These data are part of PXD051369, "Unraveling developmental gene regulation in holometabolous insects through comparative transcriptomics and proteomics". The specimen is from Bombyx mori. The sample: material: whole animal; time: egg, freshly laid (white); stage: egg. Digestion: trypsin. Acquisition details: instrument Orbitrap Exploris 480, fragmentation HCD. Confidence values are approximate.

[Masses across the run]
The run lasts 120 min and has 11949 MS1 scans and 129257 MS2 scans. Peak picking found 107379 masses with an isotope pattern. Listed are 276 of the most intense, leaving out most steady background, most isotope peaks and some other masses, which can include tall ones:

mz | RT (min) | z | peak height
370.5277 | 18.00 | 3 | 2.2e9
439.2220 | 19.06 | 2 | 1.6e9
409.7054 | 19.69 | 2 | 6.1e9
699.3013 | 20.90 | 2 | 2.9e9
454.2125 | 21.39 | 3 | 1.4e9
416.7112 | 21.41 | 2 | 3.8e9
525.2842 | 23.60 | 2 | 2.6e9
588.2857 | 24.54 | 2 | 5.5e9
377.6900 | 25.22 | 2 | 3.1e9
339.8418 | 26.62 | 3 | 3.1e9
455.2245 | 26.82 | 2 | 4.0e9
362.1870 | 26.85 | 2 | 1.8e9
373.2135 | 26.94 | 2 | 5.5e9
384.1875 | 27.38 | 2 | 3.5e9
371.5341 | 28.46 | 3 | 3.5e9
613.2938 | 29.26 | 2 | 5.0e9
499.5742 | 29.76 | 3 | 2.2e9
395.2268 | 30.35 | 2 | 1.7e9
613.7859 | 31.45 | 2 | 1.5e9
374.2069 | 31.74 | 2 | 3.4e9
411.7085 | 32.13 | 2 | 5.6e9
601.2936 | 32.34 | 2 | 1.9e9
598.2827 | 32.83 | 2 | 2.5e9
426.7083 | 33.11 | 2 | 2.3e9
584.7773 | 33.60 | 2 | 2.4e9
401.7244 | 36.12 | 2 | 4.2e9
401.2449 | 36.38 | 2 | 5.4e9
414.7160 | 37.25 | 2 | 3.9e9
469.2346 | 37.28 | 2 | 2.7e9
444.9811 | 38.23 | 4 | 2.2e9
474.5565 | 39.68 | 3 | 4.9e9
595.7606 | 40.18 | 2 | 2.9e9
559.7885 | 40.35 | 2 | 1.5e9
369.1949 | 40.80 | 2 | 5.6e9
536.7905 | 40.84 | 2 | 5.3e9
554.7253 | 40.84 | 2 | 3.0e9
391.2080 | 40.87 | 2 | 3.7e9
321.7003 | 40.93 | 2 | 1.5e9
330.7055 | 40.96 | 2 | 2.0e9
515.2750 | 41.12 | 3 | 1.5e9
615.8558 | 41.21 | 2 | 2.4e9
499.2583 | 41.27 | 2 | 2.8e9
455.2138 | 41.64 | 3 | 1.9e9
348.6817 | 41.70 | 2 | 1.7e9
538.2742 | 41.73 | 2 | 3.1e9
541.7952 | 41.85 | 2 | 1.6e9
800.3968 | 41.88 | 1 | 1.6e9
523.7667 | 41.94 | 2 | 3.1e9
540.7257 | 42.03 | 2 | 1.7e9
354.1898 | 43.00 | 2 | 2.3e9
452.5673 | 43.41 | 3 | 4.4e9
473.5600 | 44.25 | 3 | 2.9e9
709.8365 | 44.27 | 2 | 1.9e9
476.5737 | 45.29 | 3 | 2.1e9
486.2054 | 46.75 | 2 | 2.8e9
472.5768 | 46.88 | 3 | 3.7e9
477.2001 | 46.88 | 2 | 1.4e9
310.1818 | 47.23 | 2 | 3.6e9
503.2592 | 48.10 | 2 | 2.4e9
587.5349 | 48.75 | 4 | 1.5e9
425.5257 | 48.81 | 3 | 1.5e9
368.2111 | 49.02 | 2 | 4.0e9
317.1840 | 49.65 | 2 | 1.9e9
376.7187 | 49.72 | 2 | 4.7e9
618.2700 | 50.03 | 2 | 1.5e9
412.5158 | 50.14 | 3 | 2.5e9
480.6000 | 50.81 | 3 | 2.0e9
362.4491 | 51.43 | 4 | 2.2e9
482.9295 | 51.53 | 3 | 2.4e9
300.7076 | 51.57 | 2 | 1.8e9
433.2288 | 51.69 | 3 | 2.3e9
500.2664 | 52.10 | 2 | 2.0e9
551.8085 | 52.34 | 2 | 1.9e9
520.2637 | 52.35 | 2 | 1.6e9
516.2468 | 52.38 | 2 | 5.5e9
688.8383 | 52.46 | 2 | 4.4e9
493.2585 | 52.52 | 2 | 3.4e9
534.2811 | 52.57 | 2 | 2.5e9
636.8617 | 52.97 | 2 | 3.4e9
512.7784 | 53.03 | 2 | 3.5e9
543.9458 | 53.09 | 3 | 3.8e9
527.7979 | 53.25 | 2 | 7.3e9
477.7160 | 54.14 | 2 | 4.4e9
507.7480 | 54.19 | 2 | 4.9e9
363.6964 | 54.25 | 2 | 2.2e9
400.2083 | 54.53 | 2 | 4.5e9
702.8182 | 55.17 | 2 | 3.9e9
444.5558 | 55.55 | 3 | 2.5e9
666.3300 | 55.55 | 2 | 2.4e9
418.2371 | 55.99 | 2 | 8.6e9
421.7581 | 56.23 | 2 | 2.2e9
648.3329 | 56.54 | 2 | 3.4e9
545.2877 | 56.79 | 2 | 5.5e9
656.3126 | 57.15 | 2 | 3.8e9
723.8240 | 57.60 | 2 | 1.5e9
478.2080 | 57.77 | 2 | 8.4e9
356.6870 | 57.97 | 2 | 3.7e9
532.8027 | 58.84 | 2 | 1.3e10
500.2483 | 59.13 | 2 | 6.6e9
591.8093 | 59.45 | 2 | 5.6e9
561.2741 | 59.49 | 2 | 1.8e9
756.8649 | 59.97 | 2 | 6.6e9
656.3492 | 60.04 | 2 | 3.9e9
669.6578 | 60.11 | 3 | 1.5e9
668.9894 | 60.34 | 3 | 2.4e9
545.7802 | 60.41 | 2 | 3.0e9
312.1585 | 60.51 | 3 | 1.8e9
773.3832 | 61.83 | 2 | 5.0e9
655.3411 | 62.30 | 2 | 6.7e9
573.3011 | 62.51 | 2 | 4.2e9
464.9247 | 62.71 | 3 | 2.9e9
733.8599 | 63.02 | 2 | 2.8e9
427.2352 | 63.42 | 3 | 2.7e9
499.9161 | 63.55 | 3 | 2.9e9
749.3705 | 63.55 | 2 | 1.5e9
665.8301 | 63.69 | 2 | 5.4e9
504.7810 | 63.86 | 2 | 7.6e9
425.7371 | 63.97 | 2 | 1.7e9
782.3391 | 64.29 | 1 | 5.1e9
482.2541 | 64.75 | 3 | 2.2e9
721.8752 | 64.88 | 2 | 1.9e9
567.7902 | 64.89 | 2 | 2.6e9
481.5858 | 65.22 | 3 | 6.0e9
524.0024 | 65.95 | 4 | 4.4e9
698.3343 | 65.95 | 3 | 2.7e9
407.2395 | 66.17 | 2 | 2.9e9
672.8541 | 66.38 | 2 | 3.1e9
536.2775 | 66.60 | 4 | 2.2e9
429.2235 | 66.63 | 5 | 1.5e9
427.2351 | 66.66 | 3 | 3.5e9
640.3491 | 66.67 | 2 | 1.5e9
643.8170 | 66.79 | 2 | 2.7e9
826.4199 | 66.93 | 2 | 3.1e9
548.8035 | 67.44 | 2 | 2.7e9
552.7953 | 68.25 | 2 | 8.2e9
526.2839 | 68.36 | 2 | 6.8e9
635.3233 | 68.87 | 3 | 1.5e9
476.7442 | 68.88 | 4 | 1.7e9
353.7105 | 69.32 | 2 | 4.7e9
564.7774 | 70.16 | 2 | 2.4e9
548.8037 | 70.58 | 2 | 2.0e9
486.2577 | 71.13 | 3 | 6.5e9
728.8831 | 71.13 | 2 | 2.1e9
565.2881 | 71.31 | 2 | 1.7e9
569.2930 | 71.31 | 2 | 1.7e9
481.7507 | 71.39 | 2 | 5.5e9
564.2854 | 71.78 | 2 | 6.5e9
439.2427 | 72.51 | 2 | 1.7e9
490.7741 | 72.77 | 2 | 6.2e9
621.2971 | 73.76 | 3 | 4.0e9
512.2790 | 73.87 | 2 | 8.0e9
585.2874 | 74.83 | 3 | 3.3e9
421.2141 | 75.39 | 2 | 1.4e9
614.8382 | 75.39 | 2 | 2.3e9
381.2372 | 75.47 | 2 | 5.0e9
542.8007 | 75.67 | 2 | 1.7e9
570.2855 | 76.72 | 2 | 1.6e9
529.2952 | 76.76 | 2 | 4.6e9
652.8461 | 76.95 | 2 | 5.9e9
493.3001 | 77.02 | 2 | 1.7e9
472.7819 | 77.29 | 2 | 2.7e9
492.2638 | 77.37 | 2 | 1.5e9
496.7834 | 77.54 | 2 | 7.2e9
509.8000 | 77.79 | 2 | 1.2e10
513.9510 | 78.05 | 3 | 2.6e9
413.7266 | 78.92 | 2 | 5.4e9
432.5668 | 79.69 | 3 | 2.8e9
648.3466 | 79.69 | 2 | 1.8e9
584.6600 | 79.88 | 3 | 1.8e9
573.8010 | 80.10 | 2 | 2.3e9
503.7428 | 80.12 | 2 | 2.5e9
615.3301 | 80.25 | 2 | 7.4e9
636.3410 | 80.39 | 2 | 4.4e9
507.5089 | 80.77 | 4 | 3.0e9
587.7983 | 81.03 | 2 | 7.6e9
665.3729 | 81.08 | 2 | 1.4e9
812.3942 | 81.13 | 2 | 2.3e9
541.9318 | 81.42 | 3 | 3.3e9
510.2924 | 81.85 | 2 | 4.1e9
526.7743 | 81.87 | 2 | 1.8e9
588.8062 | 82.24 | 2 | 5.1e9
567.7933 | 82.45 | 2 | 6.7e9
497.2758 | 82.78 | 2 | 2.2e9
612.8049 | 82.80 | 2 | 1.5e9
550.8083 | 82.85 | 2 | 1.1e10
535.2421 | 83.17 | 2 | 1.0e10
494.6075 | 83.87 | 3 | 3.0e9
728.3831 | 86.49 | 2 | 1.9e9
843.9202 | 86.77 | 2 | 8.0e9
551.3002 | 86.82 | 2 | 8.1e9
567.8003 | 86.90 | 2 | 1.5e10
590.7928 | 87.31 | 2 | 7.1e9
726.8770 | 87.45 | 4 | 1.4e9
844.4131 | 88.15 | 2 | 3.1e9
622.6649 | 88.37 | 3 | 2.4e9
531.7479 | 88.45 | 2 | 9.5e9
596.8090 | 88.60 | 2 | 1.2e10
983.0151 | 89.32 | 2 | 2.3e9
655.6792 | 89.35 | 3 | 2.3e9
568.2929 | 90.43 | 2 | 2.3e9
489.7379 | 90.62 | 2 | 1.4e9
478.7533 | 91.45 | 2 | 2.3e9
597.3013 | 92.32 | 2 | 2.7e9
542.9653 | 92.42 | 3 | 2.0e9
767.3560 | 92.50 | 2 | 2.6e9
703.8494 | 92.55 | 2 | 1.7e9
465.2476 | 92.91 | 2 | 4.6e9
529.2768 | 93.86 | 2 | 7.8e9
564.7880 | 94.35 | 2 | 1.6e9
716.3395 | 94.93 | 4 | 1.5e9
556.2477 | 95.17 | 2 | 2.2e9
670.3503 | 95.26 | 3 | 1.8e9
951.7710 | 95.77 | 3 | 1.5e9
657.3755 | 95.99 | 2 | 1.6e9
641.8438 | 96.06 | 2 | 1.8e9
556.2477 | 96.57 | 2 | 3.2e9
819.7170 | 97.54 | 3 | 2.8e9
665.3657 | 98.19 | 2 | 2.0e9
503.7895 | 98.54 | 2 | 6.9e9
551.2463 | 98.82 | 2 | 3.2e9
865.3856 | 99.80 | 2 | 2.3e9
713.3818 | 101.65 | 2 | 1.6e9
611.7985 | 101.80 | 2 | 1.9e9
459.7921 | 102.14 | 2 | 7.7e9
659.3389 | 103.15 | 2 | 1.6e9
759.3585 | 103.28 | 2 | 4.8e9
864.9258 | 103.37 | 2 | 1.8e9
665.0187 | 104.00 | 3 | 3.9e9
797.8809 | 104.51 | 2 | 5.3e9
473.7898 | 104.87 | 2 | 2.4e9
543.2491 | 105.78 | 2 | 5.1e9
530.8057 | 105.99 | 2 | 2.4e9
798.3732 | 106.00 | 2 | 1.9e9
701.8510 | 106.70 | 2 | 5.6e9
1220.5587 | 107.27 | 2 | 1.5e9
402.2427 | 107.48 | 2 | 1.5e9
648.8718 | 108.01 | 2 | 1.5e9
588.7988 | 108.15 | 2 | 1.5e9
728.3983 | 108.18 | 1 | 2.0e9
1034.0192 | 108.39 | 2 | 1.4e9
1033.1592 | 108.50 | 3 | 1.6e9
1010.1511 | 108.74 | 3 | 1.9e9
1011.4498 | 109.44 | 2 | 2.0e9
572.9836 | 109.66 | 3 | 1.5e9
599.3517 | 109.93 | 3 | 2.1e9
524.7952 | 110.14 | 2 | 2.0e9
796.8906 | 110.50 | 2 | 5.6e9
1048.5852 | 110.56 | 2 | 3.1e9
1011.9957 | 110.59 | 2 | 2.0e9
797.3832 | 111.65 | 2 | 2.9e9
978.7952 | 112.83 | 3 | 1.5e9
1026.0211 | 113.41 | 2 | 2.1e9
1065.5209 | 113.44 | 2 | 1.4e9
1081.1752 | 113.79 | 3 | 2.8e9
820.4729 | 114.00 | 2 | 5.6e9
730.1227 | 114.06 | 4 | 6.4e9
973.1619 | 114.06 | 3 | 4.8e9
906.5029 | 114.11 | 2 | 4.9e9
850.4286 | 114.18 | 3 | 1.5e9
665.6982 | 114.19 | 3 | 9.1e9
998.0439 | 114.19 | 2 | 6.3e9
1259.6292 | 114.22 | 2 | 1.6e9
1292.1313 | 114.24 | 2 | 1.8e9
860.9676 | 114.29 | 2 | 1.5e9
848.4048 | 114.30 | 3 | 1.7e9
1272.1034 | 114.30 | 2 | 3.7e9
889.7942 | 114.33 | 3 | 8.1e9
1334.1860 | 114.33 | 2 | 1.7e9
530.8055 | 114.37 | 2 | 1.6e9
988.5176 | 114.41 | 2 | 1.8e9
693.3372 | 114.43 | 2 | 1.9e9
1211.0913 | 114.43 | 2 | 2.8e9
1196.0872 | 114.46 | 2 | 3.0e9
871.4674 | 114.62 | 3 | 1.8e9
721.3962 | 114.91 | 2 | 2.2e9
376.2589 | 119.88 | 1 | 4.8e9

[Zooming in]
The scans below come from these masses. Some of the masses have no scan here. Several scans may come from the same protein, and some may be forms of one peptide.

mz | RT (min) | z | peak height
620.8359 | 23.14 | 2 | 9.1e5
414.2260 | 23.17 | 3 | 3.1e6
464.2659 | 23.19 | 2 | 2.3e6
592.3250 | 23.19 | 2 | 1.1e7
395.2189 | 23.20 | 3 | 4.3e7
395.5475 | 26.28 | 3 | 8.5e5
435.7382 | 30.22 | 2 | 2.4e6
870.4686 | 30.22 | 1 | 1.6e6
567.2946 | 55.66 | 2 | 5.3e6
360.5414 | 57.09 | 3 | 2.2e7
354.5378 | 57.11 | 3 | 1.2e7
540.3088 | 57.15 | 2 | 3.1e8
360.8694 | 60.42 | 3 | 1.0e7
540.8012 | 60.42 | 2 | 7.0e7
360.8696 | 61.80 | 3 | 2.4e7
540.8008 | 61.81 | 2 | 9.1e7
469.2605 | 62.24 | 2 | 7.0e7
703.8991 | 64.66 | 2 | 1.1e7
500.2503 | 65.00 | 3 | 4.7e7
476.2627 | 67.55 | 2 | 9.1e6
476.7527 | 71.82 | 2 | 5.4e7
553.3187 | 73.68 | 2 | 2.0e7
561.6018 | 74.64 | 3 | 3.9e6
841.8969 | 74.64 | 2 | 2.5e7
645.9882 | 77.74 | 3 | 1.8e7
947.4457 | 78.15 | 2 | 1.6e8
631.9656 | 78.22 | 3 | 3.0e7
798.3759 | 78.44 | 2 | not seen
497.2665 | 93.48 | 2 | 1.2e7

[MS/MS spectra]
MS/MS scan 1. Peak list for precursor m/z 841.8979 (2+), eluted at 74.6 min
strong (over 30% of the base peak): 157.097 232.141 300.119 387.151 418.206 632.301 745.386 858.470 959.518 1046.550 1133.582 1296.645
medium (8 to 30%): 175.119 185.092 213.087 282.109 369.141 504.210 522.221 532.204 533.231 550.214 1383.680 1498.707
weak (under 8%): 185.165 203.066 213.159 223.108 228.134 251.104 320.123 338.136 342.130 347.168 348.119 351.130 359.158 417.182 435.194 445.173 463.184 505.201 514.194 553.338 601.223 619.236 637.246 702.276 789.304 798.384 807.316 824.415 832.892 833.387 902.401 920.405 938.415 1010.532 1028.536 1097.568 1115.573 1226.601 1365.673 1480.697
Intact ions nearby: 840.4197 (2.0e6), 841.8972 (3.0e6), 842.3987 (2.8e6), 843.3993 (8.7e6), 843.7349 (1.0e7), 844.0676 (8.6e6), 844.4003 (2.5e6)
Peak identities:
175.119 → y1 +R
232.141 → y2 +G
347.168 → y3 +D
418.206 → y4 +A
533.231 → y5 +D
632.301 → y6 +V
745.386 → y7 +I
858.470 → y8 +L
959.518 → y9 +T
1046.550 → y10 +S
1133.582 → y11 +S
1296.645 → y12 +Y
1383.680 → y13 +S
1498.707 → y14 +D
798.384 → y15²⁺ +P
185.092 → b2 +SP
300.119 → b3 +D
387.151 → b4 +S
550.214 → b5 +Y
637.246 → b6 +S
938.415 → b9 +STL
1028.536 → y10-H2O
1115.573 → y11-H2O
1365.673 → y13-H2O
1480.697 → y14-H2O
282.109 → b3-H2O
369.141 → b4-H2O
532.204 → b5-H2O
619.236 → b6-H2O
807.316 → b8-H2O
920.405 → b9-H2O
157.097 → a2
359.158 → a4
522.221 → a5
832.892 → prec-H2O²⁺
833.387 → prec-NH3²⁺
185.165 → internal IV-CO
203.066 → internal DS
213.087 → internal PD
213.159 → internal IV
223.108 → internal SY-CO
251.104 → internal SY
320.123 → internal SYS-H2O
338.136 → internal SYS
463.184 → internal PDSY
Best candidate: SPDSYSSTLIVDADGR
Probability: 0.99

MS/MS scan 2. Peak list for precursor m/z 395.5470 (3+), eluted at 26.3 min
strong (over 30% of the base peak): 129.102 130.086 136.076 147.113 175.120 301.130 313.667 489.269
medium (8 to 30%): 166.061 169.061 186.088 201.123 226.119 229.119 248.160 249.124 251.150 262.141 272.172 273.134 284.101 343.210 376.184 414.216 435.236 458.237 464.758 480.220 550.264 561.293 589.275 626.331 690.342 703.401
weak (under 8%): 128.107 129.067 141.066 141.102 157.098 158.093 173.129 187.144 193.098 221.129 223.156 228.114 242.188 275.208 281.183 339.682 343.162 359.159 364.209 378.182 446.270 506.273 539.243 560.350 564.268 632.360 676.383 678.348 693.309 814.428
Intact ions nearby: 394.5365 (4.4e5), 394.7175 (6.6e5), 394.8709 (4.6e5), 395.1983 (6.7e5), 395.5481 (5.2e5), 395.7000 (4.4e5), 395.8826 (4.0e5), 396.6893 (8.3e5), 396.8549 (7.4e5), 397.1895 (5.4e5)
Peak identities:
147.113 → y1 +K
275.208 → y2 +K
632.360 → y5 +EN[Deamidated]L
703.401 → y6 +A
464.758 → y8²⁺ +PQ
186.088 → b2 +GQ
129.102 → y1-H2O
130.086 → y1-NH3
814.428 → y7-NH3
169.061 → b2-NH3
158.093 → a2
Best candidate: GQAPQAEN[Deamidated]LKK
Probability: 0.95

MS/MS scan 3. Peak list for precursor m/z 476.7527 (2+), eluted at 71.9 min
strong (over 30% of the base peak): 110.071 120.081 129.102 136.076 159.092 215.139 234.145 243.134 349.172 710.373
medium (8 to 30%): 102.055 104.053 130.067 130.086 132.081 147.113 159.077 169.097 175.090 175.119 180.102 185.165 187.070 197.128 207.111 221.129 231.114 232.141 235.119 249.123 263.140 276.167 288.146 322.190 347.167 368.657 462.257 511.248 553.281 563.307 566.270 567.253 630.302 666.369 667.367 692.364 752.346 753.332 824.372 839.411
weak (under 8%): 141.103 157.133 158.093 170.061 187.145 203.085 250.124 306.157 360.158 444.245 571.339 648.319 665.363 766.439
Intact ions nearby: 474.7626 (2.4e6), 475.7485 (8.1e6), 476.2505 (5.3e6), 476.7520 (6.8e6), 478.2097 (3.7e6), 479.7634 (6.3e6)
Peak identities:
147.113 → y1 +K
234.145 → y2 +S
349.172 → y3 +N[Deamidated]
462.257 → y4 +I
563.307 → y5 +T
710.373 → y6 +F
839.411 → y7 +E
243.134 → b2 +LE
129.102 → y1-H2O
130.086 → y1-NH3
444.245 → y4-H2O
692.364 → y6-H2O
215.139 → a2
102.055 → immonium E
120.081 → immonium F
Best candidate: LEFTIN[Deamidated]SK
Probability: 0.99

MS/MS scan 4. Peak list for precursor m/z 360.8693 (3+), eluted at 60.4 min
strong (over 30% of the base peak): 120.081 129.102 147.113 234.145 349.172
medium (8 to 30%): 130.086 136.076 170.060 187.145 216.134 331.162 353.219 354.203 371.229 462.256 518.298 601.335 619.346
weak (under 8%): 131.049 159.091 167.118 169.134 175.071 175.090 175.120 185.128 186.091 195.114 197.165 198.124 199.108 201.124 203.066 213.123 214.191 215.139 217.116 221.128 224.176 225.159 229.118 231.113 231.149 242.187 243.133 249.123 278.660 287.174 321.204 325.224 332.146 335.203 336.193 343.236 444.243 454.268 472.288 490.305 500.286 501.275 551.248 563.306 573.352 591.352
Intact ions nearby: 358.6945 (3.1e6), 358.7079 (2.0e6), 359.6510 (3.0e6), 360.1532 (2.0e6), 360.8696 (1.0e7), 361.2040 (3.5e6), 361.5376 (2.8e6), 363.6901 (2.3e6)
Relative to scan 3, the neutral mass is about 128.10 Da heavier. Recurring here: that scan's y1, y2, y3, y4 and y5. Shifted by that mass: scan 3's b2 to 371.229 (b3 here).
Peak identities:
147.113 → y1 +K
234.145 → y2 +S
349.172 → y3 +N[Deamidated]
175.090 → y3²⁺
462.256 → y4 +I
563.306 → y5 +T
242.187 → b2 +KL
371.229 → b3 +E
518.298 → b4 +F
619.346 → b5 +T
129.102 → y1-H2O
130.086 → y1-NH3
216.134 → y2-H2O
217.116 → y2-NH3
331.162 → y3-H2O
332.146 → y3-NH3
444.243 → y4-H2O
224.176 → b2-H2O
225.159 → b2-NH3
353.219 → b3-H2O
354.203 → b3-NH3
500.286 → b4-H2O
501.275 → b4-NH3
601.335 → b5-H2O
214.191 → a2
343.236 → a3
490.305 → a4
591.352 → a5
175.071 → internal N[Deamidated]S-CO
187.145 → internal TI-CO
201.124 → internal IN[Deamidated]-CO
203.066 → internal N[Deamidated]S
215.139 → internal TI
221.128 → internal FT-CO
229.118 → internal IN[Deamidated]
231.113 → internal FT-H2O
243.133 → internal LE
249.123 → internal FT
120.081 → immonium F
Best candidate: KLEFTIN[Deamidated]SK
Probability: 0.99

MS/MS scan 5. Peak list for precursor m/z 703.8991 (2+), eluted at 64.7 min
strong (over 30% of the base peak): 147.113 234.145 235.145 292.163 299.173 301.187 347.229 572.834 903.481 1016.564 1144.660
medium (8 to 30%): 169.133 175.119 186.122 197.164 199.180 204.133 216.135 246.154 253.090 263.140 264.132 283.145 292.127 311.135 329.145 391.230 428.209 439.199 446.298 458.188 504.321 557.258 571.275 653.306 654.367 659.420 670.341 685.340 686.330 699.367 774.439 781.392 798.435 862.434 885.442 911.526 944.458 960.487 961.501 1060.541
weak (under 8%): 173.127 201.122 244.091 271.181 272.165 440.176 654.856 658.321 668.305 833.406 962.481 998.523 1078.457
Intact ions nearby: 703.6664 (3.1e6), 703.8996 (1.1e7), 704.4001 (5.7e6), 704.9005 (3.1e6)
Peak identities:
147.113 → y1 +K
234.145 → y2 +S
347.229 → y3 +L
446.298 → y4 +V
774.439 → y7 +N[Deamidated]NV
903.481 → y8 +E
1016.564 → y9 +L
1144.660 → y10 +K
572.834 → y10²⁺
654.367 → y11²⁺ +Y
263.140 → b2 +VY
504.321 → b4 +KL
862.434 → b7 +EN[Deamidated]N
961.501 → b8 +V
216.135 → y2-H2O
235.145 → a2
173.127 → internal LS-CO
201.122 → internal LS
329.145 → internal N[Deamidated]NV
458.188 → internal EN[Deamidated]NV
Best candidate: VYKLEN[Deamidated]NVVLSK
Probability: 0.85
Next best: VYKLENN[Deamidated]VVLSK 0.15
The site of the modification is ambiguous.

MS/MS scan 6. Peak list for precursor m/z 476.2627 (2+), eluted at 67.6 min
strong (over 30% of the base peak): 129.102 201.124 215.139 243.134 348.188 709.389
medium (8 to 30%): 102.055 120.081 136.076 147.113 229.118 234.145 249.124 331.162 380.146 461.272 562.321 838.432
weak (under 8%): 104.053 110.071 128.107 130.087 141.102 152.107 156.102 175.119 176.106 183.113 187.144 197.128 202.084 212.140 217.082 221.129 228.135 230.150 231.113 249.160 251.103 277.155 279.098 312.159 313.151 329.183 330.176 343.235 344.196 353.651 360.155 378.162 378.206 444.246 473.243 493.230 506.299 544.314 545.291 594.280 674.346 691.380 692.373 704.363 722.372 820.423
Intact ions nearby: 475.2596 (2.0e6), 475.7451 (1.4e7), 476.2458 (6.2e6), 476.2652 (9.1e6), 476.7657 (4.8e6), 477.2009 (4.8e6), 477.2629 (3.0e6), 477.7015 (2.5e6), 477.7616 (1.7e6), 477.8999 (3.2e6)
Relative to scan 3, this peptide measures about 0.98 Da lighter. Recurring here: scan 3's b2, y1 and y2. Shifted by that mass: scan 3's y3 to 348.188, y4 to 461.272, y5 to 562.321, y6 to 709.389, y7 to 838.432.
Peak identities:
147.113 → y1 +K
234.145 → y2 +S
348.188 → y3 +N
461.272 → y4 +I
562.321 → y5 +T
709.389 → y6 +F
838.432 → y7 +E
243.134 → b2 +LE
129.102 → y1-H2O
130.087 → y1-NH3
330.176 → y3-H2O
331.162 → y3-NH3
444.246 → y4-NH3
544.314 → y5-H2O
545.291 → y5-NH3
691.380 → y6-H2O
820.423 → y7-H2O
473.243 → b4-H2O
215.139 → a2
202.084 → internal NS
221.129 → internal FT-CO
228.135 → internal IN
231.113 → internal FT-H2O
249.124 → internal FT
329.183 → internal TIN
102.055 → immonium E
120.081 → immonium F
Best candidate: LEFTINSK
Probability: 0.99

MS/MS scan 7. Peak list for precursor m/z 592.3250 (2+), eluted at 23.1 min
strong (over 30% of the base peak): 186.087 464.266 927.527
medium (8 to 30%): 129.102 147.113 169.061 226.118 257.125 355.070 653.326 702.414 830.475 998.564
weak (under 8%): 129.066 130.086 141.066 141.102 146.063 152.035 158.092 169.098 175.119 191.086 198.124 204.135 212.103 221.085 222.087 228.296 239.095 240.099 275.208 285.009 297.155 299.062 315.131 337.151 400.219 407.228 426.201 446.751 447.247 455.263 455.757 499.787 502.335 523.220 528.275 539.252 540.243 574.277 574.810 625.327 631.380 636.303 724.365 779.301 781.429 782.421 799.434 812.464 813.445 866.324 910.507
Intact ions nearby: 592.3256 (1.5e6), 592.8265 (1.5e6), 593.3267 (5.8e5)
Compared with scan 2, the neutral mass is about 0.98 Da lighter. The peaks in common include that scan's b2, y1 and y2. Moved by the same mass, divided by the ion's charge: that scan's y5 to 631.380, y6 to 702.414, y8²⁺ to 464.266.
Peak identities:
147.113 → y1 +K
275.208 → y2 +K
502.335 → y4 +NL
631.380 → y5 +E
702.414 → y6 +A
830.475 → y7 +Q
927.527 → y8 +P
464.266 → y8²⁺
998.564 → y9 +A
499.787 → y9²⁺
186.087 → b2 +GQ
257.125 → b3 +A
129.102 → y1-H2O
130.086 → y1-NH3
812.464 → y7-H2O
813.445 → y7-NH3
407.228 → y7-NH3²⁺
910.507 → y8-NH3
455.263 → y8-H2O²⁺
455.757 → y8-NH3²⁺
169.061 → b2-NH3
240.099 → b3-NH3
337.151 → b4-NH3
158.092 → a2
141.102 → internal AP-CO
169.098 → internal AP
198.124 → internal PQ-CO
226.118 → internal PQ
297.155 → internal QAP
315.131 → internal AEN
426.201 → internal PQAE
540.243 → internal PQAEN
653.326 → internal PQAENL
Best candidate: GQAPQAENLKK
Probability: 0.99

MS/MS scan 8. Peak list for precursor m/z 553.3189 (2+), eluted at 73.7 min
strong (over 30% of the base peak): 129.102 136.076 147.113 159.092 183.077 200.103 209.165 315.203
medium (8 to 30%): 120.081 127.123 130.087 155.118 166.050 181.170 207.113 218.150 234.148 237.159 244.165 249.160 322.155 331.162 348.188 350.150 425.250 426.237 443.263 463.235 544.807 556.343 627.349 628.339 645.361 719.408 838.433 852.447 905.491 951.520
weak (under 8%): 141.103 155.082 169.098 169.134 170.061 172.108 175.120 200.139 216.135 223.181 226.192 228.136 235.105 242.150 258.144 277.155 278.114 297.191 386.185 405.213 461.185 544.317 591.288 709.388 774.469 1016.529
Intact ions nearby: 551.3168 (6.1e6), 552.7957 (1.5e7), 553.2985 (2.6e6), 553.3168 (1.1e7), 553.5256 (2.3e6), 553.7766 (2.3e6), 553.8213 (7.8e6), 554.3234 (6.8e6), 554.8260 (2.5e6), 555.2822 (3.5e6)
Relative to scan 6, the neutral mass is about 154.11 Da heavier. Shared peaks include scan 6's y1, y2, y3, y6 and y7.
Peak identities:
147.113 → y1 +K
234.148 → y2 +S
348.188 → y3 +N
709.388 → y6 +FTI
838.433 → y7 +E
951.520 → y8 +L
155.118 → b1 +[Delta:H(2)C(2)]-K
544.317 → b4 +LEF
645.361 → b5 +T
129.102 → y1-H2O
130.087 → y1-NH3
216.135 → y2-H2O
331.162 → y3-NH3
443.263 → y4-H2O
627.349 → b5-H2O
628.339 → b5-NH3
127.123 → a1
544.807 → prec-NH3²⁺
120.081 → immonium F
Best candidate: [Delta:H(2)C(2)]-KLEFTINSK
Probability: 0.90

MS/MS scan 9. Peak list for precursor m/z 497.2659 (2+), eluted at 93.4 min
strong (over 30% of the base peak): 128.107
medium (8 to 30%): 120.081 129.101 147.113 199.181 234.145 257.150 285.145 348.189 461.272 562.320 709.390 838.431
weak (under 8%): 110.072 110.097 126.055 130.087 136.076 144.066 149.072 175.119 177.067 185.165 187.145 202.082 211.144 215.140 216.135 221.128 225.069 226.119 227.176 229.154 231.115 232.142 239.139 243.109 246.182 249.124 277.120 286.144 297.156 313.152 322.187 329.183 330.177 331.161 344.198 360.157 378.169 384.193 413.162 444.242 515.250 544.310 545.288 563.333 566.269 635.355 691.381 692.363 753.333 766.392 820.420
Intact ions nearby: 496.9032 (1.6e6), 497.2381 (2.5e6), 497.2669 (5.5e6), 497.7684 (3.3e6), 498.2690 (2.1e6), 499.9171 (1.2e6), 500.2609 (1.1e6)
Compared with scan 6, the neutral mass is about 42.01 Da heavier. The peaks in common include that scan's y1, y2, y3, y4, y5, y6 and y7. Moved by the same mass: that scan's b2 to 285.145.
Peak identities:
147.113 → y1 +K
234.145 → y2 +S
348.189 → y3 +N
461.272 → y4 +I
562.320 → y5 +T
709.390 → y6 +F
838.431 → y7 +E
285.145 → b2 +[Acetyl]-LE
129.101 → y1-H2O
130.087 → y1-NH3
216.135 → y2-H2O
330.177 → y3-H2O
331.161 → y3-NH3
444.242 → y4-NH3
544.310 → y5-H2O
691.381 → y6-H2O
692.363 → y6-NH3
820.420 → y7-H2O
515.250 → b4-H2O
128.107 → a1
257.150 → a2
187.145 → internal TI-CO
202.082 → internal NS
215.140 → internal TI
221.128 → internal FT-CO
231.115 → internal FT-H2O
249.124 → internal FT
277.120 → internal EF
329.183 → internal TIN
360.157 → internal EFT-H2O
378.169 → internal EFT
120.081 → immonium F
Best candidate: [Acetyl]-LEFTINSK
Probability: 0.85
Next best: none of these 0.15

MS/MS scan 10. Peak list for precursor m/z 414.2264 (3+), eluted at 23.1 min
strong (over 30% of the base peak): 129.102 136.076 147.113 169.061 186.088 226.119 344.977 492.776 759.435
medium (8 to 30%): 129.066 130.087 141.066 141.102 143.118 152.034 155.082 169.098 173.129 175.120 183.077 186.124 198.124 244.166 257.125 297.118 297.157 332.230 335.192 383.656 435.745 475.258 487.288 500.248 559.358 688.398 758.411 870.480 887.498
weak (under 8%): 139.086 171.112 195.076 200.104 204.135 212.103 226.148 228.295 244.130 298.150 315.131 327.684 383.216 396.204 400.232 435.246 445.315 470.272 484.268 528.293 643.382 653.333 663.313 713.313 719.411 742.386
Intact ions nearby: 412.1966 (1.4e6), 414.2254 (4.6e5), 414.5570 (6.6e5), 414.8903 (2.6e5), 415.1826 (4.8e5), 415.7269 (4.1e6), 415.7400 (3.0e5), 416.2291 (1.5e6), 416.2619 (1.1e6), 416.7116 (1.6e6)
Against scan 7, this peptide measures about 57.02 Da heavier. Recurring here: scan 7's b2, b3 and y1. Shifted by that mass: scan 7's y2 to 332.230, y4 to 559.358, y5 to 688.398, y6 to 759.435, y7 to 887.498.
Peak identities:
147.113 → y1 +K
332.230 → y2 +K[Carbamidomethyl]
445.315 → y3 +L
559.358 → y4 +N
688.398 → y5 +E
759.435 → y6 +A
887.498 → y7 +Q
492.776 → y8²⁺ +P
528.293 → y9²⁺ +A
186.088 → b2 +GQ
257.125 → b3 +A
129.102 → y1-H2O
130.087 → y1-NH3
870.480 → y7-NH3
435.246 → y7-H2O²⁺
435.745 → y7-NH3²⁺
484.268 → y8-NH3²⁺
169.061 → b2-NH3
141.102 → internal AP-CO
169.098 → internal AP
198.124 → internal PQ-CO
200.104 → internal QA
226.119 → internal PQ
297.118 → internal AEN-H2O
297.157 → internal QAP
315.131 → internal AEN
Best candidate: GQAPQAENLK[Carbamidomethyl]K
Probability: 0.75
Next best: none of these 0.25

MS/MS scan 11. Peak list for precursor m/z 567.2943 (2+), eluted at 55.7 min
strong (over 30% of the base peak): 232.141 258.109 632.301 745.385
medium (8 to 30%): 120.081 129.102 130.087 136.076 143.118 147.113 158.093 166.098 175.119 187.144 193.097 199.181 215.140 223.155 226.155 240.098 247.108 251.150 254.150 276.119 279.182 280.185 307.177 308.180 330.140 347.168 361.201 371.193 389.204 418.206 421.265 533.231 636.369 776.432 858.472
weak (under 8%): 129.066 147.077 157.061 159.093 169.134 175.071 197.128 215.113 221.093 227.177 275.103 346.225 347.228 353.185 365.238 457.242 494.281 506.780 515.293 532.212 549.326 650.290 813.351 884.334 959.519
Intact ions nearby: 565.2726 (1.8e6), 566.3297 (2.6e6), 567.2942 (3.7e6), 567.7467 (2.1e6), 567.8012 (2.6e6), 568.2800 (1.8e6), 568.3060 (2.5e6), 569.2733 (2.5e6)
Against scan 1, this peptide measures about 549.21 Da lighter. The peaks in common include scan 1's y2, y3, y4, y5, y6, y7, y8 and y9. Shifted by that mass: that scan's b9 to 389.204 (b4 here).
Peak identities:
175.119 → y1 +R
232.141 → y2 +G
347.168 → y3 +D
418.206 → y4 +A
533.231 → y5 +D
632.301 → y6 +V
745.385 → y7 +I
858.472 → y8 +L
959.519 → y9 +T
175.071 → b2 +SS
276.119 → b3 +T
389.204 → b4 +L
158.093 → y1-NH3
215.113 → y2-NH3
330.140 → y3-NH3
157.061 → b2-H2O
258.109 → b3-H2O
371.193 → b4-H2O
147.077 → a2
187.144 → internal TL-CO
197.128 → internal TL-H2O
199.181 → internal LI-CO
215.140 → internal TL
227.177 → internal LI
Best candidate: SSTLIVDADGR
Probability: 0.99

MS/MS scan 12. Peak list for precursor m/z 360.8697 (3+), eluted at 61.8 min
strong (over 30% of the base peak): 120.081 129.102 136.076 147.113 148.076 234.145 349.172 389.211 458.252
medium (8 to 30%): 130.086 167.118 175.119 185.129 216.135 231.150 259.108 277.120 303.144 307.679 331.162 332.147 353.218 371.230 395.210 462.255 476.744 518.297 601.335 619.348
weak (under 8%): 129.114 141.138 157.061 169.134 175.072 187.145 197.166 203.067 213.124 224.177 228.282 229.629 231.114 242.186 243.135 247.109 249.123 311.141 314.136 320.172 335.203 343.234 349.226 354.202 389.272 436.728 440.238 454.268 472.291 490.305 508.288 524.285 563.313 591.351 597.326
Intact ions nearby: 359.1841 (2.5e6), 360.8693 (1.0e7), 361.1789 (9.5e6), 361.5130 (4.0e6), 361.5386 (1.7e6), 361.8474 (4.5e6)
Same precursor as scan 4. Shared peaks include that scan's b3, b4, b5, y1, y2, y3, y4 and y5.
Peak identities:
147.113 → y1 +K
234.145 → y2 +S
349.172 → y3 +N[Deamidated]
462.255 → y4 +I
563.313 → y5 +T
242.186 → b2 +KL
371.230 → b3 +E
518.297 → b4 +F
619.348 → b5 +T
129.102 → y1-H2O
130.086 → y1-NH3
216.135 → y2-H2O
331.162 → y3-H2O
332.147 → y3-NH3
224.177 → b2-H2O
353.218 → b3-H2O
354.202 → b3-NH3
601.335 → b5-H2O
343.234 → a3
490.305 → a4
591.351 → a5
175.072 → internal N[Deamidated]S-CO
203.067 → internal N[Deamidated]S
231.114 → internal FT-H2O
243.135 → internal LE
249.123 → internal FT
259.108 → internal EF-H2O
277.120 → internal EF
120.081 → immonium F
Best candidate: KLEFTIN[Deamidated]SK
Probability: 0.99

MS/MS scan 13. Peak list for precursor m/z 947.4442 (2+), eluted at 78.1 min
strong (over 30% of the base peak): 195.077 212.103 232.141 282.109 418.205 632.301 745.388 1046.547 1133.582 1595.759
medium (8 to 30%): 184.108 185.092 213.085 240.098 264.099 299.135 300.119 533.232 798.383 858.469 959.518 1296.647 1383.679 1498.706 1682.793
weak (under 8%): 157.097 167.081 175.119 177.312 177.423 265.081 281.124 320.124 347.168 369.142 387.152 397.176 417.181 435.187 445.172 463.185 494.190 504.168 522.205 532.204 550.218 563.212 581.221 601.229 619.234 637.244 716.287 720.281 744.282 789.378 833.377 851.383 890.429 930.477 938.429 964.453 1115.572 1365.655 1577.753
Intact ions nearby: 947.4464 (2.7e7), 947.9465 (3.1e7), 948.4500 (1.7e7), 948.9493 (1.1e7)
Relative to scan 1, the neutral mass is about 211.09 Da heavier. Shared peaks include scan 1's y8, y9, y10, y11, y12, y13, y14 and y15²⁺.
Peak identities:
175.119 → y1 +R
232.141 → y2 +G
347.168 → y3 +D
418.205 → y4 +A
533.232 → y5 +D
632.301 → y6 +V
745.388 → y7 +I
858.469 → y8 +L
959.518 → y9 +T
1046.547 → y10 +S
1133.582 → y11 +S
1296.647 → y12 +Y
1383.679 → y13 +S
1498.706 → y14 +D
1595.759 → y15 +P
798.383 → y15²⁺
1682.793 → y16 +S
890.429 → y17²⁺ +P
212.103 → b2 +NP
299.135 → b3 +S
1115.572 → y11-H2O
1577.753 → y15-H2O
789.378 → y15-H2O²⁺
195.077 → b2-NH3
281.124 → b3-H2O
282.109 → b3-NH3
494.190 → b5-NH3
581.221 → b6-NH3
744.282 → b7-NH3
184.108 → a2
157.097 → internal PS-CO
167.081 → internal PS-H2O
185.092 → internal PS
300.119 → internal SPD
387.152 → internal SPDS
463.185 → internal PDSY
550.218 → internal PDSYS
637.244 → internal PDSYSS
Best candidate: NPSPDSYSSTLIVDADGR
Probability: 0.99

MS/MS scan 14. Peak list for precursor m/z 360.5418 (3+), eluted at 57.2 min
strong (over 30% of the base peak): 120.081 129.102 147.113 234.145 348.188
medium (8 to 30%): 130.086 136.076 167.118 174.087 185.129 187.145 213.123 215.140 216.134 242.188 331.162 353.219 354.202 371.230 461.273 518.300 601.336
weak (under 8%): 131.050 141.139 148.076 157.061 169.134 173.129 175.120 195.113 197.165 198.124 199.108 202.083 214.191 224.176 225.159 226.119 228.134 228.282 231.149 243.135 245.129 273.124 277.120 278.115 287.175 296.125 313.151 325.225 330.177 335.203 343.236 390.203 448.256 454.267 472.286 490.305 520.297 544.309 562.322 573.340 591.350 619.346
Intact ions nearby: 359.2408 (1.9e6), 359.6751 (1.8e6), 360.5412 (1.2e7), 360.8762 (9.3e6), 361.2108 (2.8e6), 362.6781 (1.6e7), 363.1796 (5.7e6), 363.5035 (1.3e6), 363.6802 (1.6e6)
Compared with scan 4, the neutral mass is about 0.98 Da lighter. The peaks in common include that scan's b2, b3, b4, b5, y1 and y2. Moved by the same mass: scan 4's y3 to 348.188, y4 to 461.273, y5 to 562.322.
Peak identities:
147.113 → y1 +K
234.145 → y2 +S
348.188 → y3 +N
461.273 → y4 +I
562.322 → y5 +T
242.188 → b2 +KL
371.230 → b3 +E
518.300 → b4 +F
619.346 → b5 +T
129.102 → y1-H2O
130.086 → y1-NH3
216.134 → y2-H2O
330.177 → y3-H2O
331.162 → y3-NH3
544.309 → y5-H2O
224.176 → b2-H2O
225.159 → b2-NH3
353.219 → b3-H2O
354.202 → b3-NH3
601.336 → b5-H2O
214.191 → a2
343.236 → a3
490.305 → a4
591.350 → a5
174.087 → internal NS-CO
187.145 → internal TI-CO
202.083 → internal NS
215.140 → internal TI
228.134 → internal IN
243.135 → internal LE
277.120 → internal EF
390.203 → internal LEF
120.081 → immonium F
Best candidate: KLEFTINSK
Probability: 0.99

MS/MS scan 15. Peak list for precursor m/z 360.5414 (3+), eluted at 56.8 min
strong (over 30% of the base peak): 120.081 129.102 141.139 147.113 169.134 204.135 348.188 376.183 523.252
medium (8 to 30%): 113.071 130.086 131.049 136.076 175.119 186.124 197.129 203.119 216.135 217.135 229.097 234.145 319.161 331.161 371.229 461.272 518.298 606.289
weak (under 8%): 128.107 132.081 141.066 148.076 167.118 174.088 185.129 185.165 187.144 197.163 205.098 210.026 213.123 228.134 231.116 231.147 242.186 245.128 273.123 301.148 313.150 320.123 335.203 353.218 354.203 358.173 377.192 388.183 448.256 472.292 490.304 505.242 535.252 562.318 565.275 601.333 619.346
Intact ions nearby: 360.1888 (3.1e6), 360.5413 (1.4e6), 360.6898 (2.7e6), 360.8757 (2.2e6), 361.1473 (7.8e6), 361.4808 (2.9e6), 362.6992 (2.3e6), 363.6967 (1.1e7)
The same precursor as scan 14 and at about the same time. Shared peaks include scan 14's b3, b4, b5, y1, y2, y3, y4 and y5.
Peak identities:
147.113 → y1 +K
234.145 → y2 +S
348.188 → y3 +N
461.272 → y4 +I
562.318 → y5 +T
242.186 → b2 +KL
371.229 → b3 +E
518.298 → b4 +F
619.346 → b5 +T
129.102 → y1-H2O
130.086 → y1-NH3
216.135 → y2-H2O
331.161 → y3-NH3
353.218 → b3-H2O
354.203 → b3-NH3
601.333 → b5-H2O
490.304 → a4
120.081 → immonium F
Best candidate: KLEFTINSK
Probability: 0.99

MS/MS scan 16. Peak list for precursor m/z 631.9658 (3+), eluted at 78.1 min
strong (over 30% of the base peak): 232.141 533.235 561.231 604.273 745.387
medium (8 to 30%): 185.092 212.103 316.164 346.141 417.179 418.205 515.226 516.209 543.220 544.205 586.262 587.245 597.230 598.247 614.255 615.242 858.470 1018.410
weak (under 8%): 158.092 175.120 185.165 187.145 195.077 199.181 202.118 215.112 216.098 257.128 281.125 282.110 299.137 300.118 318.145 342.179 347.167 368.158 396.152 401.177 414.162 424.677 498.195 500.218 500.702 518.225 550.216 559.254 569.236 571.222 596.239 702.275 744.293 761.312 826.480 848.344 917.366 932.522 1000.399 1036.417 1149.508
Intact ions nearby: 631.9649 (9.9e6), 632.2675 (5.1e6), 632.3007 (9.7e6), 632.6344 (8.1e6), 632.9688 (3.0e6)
Same neutral mass as scan 13, at another charge and at about the same time. Shared peaks include scan 13's b3, y1, y2, y3, y4, y5, y7 and y8.
Peak identities:
175.120 → y1 +R
232.141 → y2 +G
347.167 → y3 +D
418.205 → y4 +A
533.235 → y5 +D
745.387 → y7 +IV
858.470 → y8 +L
212.103 → b2 +NP
299.137 → b3 +S
598.247 → b6 +PDS
761.312 → b7 +Y
848.344 → b8 +S
1036.417 → b10 +ST
1149.508 → b11 +L
158.092 → y1-NH3
215.112 → y2-NH3
401.177 → y4-NH3
515.226 → y5-H2O
516.209 → y5-NH3
195.077 → b2-NH3
281.125 → b3-H2O
282.110 → b3-NH3
917.366 → b9-H2O
1018.410 → b10-H2O
185.092 → internal PS
300.118 → internal SPD
550.216 → internal PDSYS
Best candidate: NPSPDSYSSTLIVDADGR
Probability: 0.98

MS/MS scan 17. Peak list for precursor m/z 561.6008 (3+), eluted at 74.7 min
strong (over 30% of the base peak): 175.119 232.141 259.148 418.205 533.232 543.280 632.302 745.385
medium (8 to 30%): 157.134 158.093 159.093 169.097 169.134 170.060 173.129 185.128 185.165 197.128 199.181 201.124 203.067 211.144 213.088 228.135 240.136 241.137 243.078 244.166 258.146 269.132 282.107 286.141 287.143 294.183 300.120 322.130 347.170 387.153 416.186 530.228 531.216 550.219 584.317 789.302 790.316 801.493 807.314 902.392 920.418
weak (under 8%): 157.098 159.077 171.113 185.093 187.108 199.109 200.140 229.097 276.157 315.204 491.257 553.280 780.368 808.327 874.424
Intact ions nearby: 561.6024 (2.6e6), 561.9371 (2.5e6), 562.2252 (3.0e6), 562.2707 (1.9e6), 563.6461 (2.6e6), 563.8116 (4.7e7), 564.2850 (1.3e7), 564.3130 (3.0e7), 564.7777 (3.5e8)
Same neutral mass as scan 1, at another charge and at about the same time. The peaks in common include that scan's b5, y1, y2, y3, y4, y5, y6 and y7.
Peak identities:
175.119 → y1 +R
232.141 → y2 +G
347.170 → y3 +D
418.205 → y4 +A
533.232 → y5 +D
632.302 → y6 +V
745.385 → y7 +I
185.093 → b2 +SP
300.120 → b3 +D
387.153 → b4 +S
550.219 → b5 +Y
158.093 → y1-NH3
282.107 → b3-H2O
807.314 → b8-H2O
157.098 → a2
203.067 → internal DS
213.088 → internal PD
286.141 → internal VDA
Best candidate: SPDSYSSTLIVDADGR
Probability: 0.99

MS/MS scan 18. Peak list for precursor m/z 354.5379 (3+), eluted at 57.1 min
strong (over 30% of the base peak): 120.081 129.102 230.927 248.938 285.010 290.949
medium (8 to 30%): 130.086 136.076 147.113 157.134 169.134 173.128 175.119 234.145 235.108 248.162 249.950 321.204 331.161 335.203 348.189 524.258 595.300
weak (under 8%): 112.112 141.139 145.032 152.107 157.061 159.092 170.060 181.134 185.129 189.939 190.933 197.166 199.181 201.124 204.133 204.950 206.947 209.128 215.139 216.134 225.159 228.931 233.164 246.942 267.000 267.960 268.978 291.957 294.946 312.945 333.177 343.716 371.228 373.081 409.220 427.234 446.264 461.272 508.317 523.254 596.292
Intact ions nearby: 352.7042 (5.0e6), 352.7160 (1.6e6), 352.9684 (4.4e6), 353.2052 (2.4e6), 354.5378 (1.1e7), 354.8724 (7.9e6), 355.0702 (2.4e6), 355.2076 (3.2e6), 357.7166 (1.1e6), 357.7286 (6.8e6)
Compared with scan 15, the neutral mass is about 18.01 Da lighter. Recurring here: that scan's b3, y1, y2, y3 and y4.
Peak identities:
147.113 → y1 +K
234.145 → y2 +S
348.189 → y3 +N
461.272 → y4 +I
371.228 → b3 +KLE
129.102 → y1-H2O
130.086 → y1-NH3
216.134 → y2-H2O
331.161 → y3-NH3
225.159 → b2-NH3
120.081 → immonium F
Best candidate: KLEFT[Dehydrated]INSK
Probability: 0.75
Next best: KLE[Dehydrated]FTINSK 0.10
The site of the modification is ambiguous.

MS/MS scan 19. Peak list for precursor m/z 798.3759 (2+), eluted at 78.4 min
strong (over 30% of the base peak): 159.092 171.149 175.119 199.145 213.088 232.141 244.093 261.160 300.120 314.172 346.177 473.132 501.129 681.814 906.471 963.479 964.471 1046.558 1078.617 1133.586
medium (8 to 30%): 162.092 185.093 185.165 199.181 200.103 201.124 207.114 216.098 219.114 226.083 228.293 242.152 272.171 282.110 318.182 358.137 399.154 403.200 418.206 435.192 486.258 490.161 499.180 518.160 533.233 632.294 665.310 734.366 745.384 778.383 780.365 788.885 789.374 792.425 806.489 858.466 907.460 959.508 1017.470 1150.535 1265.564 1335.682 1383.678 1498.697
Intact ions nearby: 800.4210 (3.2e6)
Relative to scan 17, this peptide measures about 87.04 Da lighter. Recurring here: scan 17's y1, y2, y4, y5, y6 and y7.
Peak identities:
175.119 → y1 +R
232.141 → y2 +G
418.206 → y4 +AD
533.233 → y5 +D
632.294 → y6 +V
745.384 → y7 +I
858.466 → y8 +L
959.508 → y9 +T
1046.558 → y10 +S
1133.586 → y11 +S
1383.678 → y13 +SY
1498.697 → y14 +D
213.088 → b2 +PD
300.120 → b3 +S
964.471 → b9
282.110 → b3-H2O
185.093 → a2
789.374 → prec-H2O²⁺
244.093 → internal ADG
Best candidate: PDSYSSTLIVDADGR
Probability: 0.90

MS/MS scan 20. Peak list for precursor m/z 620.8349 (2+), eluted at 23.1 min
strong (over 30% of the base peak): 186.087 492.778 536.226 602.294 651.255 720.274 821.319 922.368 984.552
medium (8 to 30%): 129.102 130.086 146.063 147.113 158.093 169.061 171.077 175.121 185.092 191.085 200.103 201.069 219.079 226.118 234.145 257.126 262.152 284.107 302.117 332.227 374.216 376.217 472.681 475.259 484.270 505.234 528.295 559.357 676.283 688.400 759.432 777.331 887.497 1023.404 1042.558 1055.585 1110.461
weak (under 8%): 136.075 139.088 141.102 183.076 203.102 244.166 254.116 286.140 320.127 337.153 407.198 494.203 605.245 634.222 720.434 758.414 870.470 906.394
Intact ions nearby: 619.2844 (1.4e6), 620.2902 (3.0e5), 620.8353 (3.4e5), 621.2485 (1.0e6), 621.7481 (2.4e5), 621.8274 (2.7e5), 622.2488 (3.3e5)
Against scan 7, the neutral mass is about 57.02 Da heavier. Recurring here: scan 7's b2, b3 and y1. Shifted by that mass: that scan's y2 to 332.227, y4 to 559.357, y5 to 688.400, y6 to 759.432, y7 to 887.497.
Peak identities:
147.113 → y1 +K
332.227 → y2 +K[Carbamidomethyl]
559.357 → y4 +NL
688.400 → y5 +E
759.432 → y6 +A
887.497 → y7 +Q
984.552 → y8 +P
492.778 → y8²⁺
1055.585 → y9 +A
528.295 → y9²⁺
186.087 → b2 +GQ
257.126 → b3 +A
129.102 → y1-H2O
130.086 → y1-NH3
870.470 → y7-NH3
484.270 → y8-NH3²⁺
169.061 → b2-NH3
337.153 → b4-NH3
158.093 → a2
Best candidate: GQAPQAENLK[Carbamidomethyl]K
Probability: 0.90

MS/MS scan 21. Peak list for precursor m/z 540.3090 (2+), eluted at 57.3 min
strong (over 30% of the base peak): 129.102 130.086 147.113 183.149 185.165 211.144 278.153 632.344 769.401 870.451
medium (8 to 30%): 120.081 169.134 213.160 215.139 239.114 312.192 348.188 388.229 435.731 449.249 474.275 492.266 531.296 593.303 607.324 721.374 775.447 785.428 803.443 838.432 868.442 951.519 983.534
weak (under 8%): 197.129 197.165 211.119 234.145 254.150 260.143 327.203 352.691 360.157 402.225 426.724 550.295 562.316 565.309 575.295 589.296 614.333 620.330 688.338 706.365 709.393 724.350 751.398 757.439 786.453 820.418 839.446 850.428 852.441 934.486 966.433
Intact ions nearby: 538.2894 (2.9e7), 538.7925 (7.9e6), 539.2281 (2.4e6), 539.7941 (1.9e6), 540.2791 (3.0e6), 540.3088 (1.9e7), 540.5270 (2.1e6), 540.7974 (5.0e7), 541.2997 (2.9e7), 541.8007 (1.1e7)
Same neutral mass as scan 14, at another charge and at about the same time. Recurring here: that scan's y1, y2, y3 and y5.
Peak identities:
147.113 → y1 +K
234.145 → y2 +S
348.188 → y3 +N
562.316 → y5 +TI
709.393 → y6 +F
838.432 → y7 +E
951.519 → y8 +L
129.102 → y1-H2O
130.086 → y1-NH3
820.418 → y7-H2O
934.486 → y8-NH3
120.081 → immonium F
Best candidate: KLEFTINSK
Probability: 0.99

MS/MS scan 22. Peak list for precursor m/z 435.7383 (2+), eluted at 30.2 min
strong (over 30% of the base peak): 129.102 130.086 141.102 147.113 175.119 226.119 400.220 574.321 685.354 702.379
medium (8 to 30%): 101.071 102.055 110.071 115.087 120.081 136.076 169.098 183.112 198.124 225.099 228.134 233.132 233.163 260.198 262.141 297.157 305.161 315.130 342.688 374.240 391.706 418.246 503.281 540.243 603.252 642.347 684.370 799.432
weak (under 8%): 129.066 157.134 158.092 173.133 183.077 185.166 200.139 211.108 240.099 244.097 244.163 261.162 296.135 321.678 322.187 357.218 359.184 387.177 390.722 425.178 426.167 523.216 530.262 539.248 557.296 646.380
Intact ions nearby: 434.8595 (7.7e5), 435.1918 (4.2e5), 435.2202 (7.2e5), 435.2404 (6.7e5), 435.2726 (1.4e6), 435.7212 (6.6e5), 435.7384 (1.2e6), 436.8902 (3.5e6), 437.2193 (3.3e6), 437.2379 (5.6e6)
Peak identities:
147.113 → y1 +K
260.198 → y2 +L
374.240 → y3 +N
503.281 → y4 +E
574.321 → y5 +A
702.379 → y6 +Q
799.432 → y7 +P
400.220 → y7²⁺
169.098 → b2 +AP
297.157 → b3 +Q
129.102 → y1-H2O
130.086 → y1-NH3
357.218 → y3-NH3
557.296 → y5-NH3
684.370 → y6-H2O
685.354 → y6-NH3
342.688 → y6-H2O²⁺
391.706 → y7-NH3²⁺
141.102 → a2
198.124 → internal PQ-CO
200.139 → internal NL-CO
226.119 → internal PQ
228.134 → internal NL
315.130 → internal AEN
540.243 → internal PQAEN
101.071 → immonium Q
102.055 → immonium E
Best candidate: APQAENLK
Probability: 0.99

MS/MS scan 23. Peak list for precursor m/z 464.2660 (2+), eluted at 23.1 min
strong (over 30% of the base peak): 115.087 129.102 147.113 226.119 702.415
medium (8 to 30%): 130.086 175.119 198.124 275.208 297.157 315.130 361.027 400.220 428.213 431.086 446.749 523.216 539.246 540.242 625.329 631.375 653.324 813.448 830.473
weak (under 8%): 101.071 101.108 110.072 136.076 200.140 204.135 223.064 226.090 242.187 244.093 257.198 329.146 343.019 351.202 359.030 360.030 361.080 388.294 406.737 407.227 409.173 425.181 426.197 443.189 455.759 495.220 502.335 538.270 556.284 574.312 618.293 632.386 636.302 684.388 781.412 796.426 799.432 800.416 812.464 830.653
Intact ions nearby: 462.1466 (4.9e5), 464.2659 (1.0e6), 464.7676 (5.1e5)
Relative to scan 7, the neutral mass is about 256.12 Da lighter. The two peak together, so the shorter may have broken off the longer in the ion source. Shared peaks include that scan's y1, y2, y4, y5, y6 and y7.
Peak identities:
147.113 → y1 +K
275.208 → y2 +K
388.294 → y3 +L
502.335 → y4 +N
631.375 → y5 +E
702.415 → y6 +A
830.473 → y7 +Q
226.119 → b2 +PQ
297.157 → b3 +A
426.197 → b4 +E
540.242 → b5 +N
653.324 → b6 +L
781.412 → b7 +K
129.102 → y1-H2O
130.086 → y1-NH3
257.198 → y2-H2O
812.464 → y7-H2O
813.448 → y7-NH3
406.737 → y7-H2O²⁺
407.227 → y7-NH3²⁺
409.173 → b4-NH3
523.216 → b5-NH3
636.302 → b6-NH3
198.124 → a2
625.329 → a6
455.759 → prec-NH3²⁺
242.187 → internal LK
244.093 → internal EN
315.130 → internal AEN
329.146 → internal QAE
428.213 → internal AENL
443.189 → internal QAEN
101.071 → immonium Q
101.108 → immonium K
Best candidate: PQAENLKK
Probability: 0.99

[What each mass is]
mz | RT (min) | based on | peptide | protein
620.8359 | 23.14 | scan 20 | GQAPQAENLK[Carbamidomethyl]K | I
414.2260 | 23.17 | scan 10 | GQAPQAENLK[Carbamidomethyl]K (uncertain) | I, if the peptide is right
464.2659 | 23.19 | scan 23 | PQAENLKK | I
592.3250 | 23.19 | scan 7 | GQAPQAENLKK | I
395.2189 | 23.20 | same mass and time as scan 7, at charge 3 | GQAPQAENLKK | I
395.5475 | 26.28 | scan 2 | GQAPQAEN[Deamidated]LKK | I
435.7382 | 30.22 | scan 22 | APQAENLK | I
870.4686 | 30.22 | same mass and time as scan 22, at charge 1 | APQAENLK | I
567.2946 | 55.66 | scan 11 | SSTLIVDADGR | I
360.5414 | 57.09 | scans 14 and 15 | KLEFTINSK | I
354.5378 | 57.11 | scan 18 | KLEFT[Dehydrated]INSK (site uncertain) | I
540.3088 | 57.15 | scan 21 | KLEFTINSK | I
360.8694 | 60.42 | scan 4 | KLEFTIN[Deamidated]SK | I
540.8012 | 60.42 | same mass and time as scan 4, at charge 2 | KLEFTIN[Deamidated]SK | I
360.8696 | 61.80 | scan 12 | KLEFTIN[Deamidated]SK | I
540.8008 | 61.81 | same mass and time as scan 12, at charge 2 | KLEFTIN[Deamidated]SK | I
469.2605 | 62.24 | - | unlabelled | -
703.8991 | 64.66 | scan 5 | VYKLEN[Deamidated]NVVLSK (site uncertain) | I
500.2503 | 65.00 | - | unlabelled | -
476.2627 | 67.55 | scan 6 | LEFTINSK | I
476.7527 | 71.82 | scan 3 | LEFTIN[Deamidated]SK | I
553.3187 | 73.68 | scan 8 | [Delta:H(2)C(2)]-KLEFTINSK | I
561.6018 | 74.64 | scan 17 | SPDSYSSTLIVDADGR | I
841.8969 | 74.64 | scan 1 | SPDSYSSTLIVDADGR | I
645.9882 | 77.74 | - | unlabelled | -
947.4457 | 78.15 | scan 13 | NPSPDSYSSTLIVDADGR | I
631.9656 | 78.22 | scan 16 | NPSPDSYSSTLIVDADGR | I
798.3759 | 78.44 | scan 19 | PDSYSSTLIVDADGR | I
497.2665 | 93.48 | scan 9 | [Acetyl]-LEFTINSK | I

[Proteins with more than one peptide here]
- Scans 1, 2, 3, 4, 5, 6, 7, 8, 9, 11, 12, 13, 14, 15, 16, 17, 18, 19, 20, 21, 22 and 23: 10 peptides of Apolipophorin protein (I, G1UIS8). These scans cover residues 1828-1876 of its 3317 residues. Scan 10 may belong here too.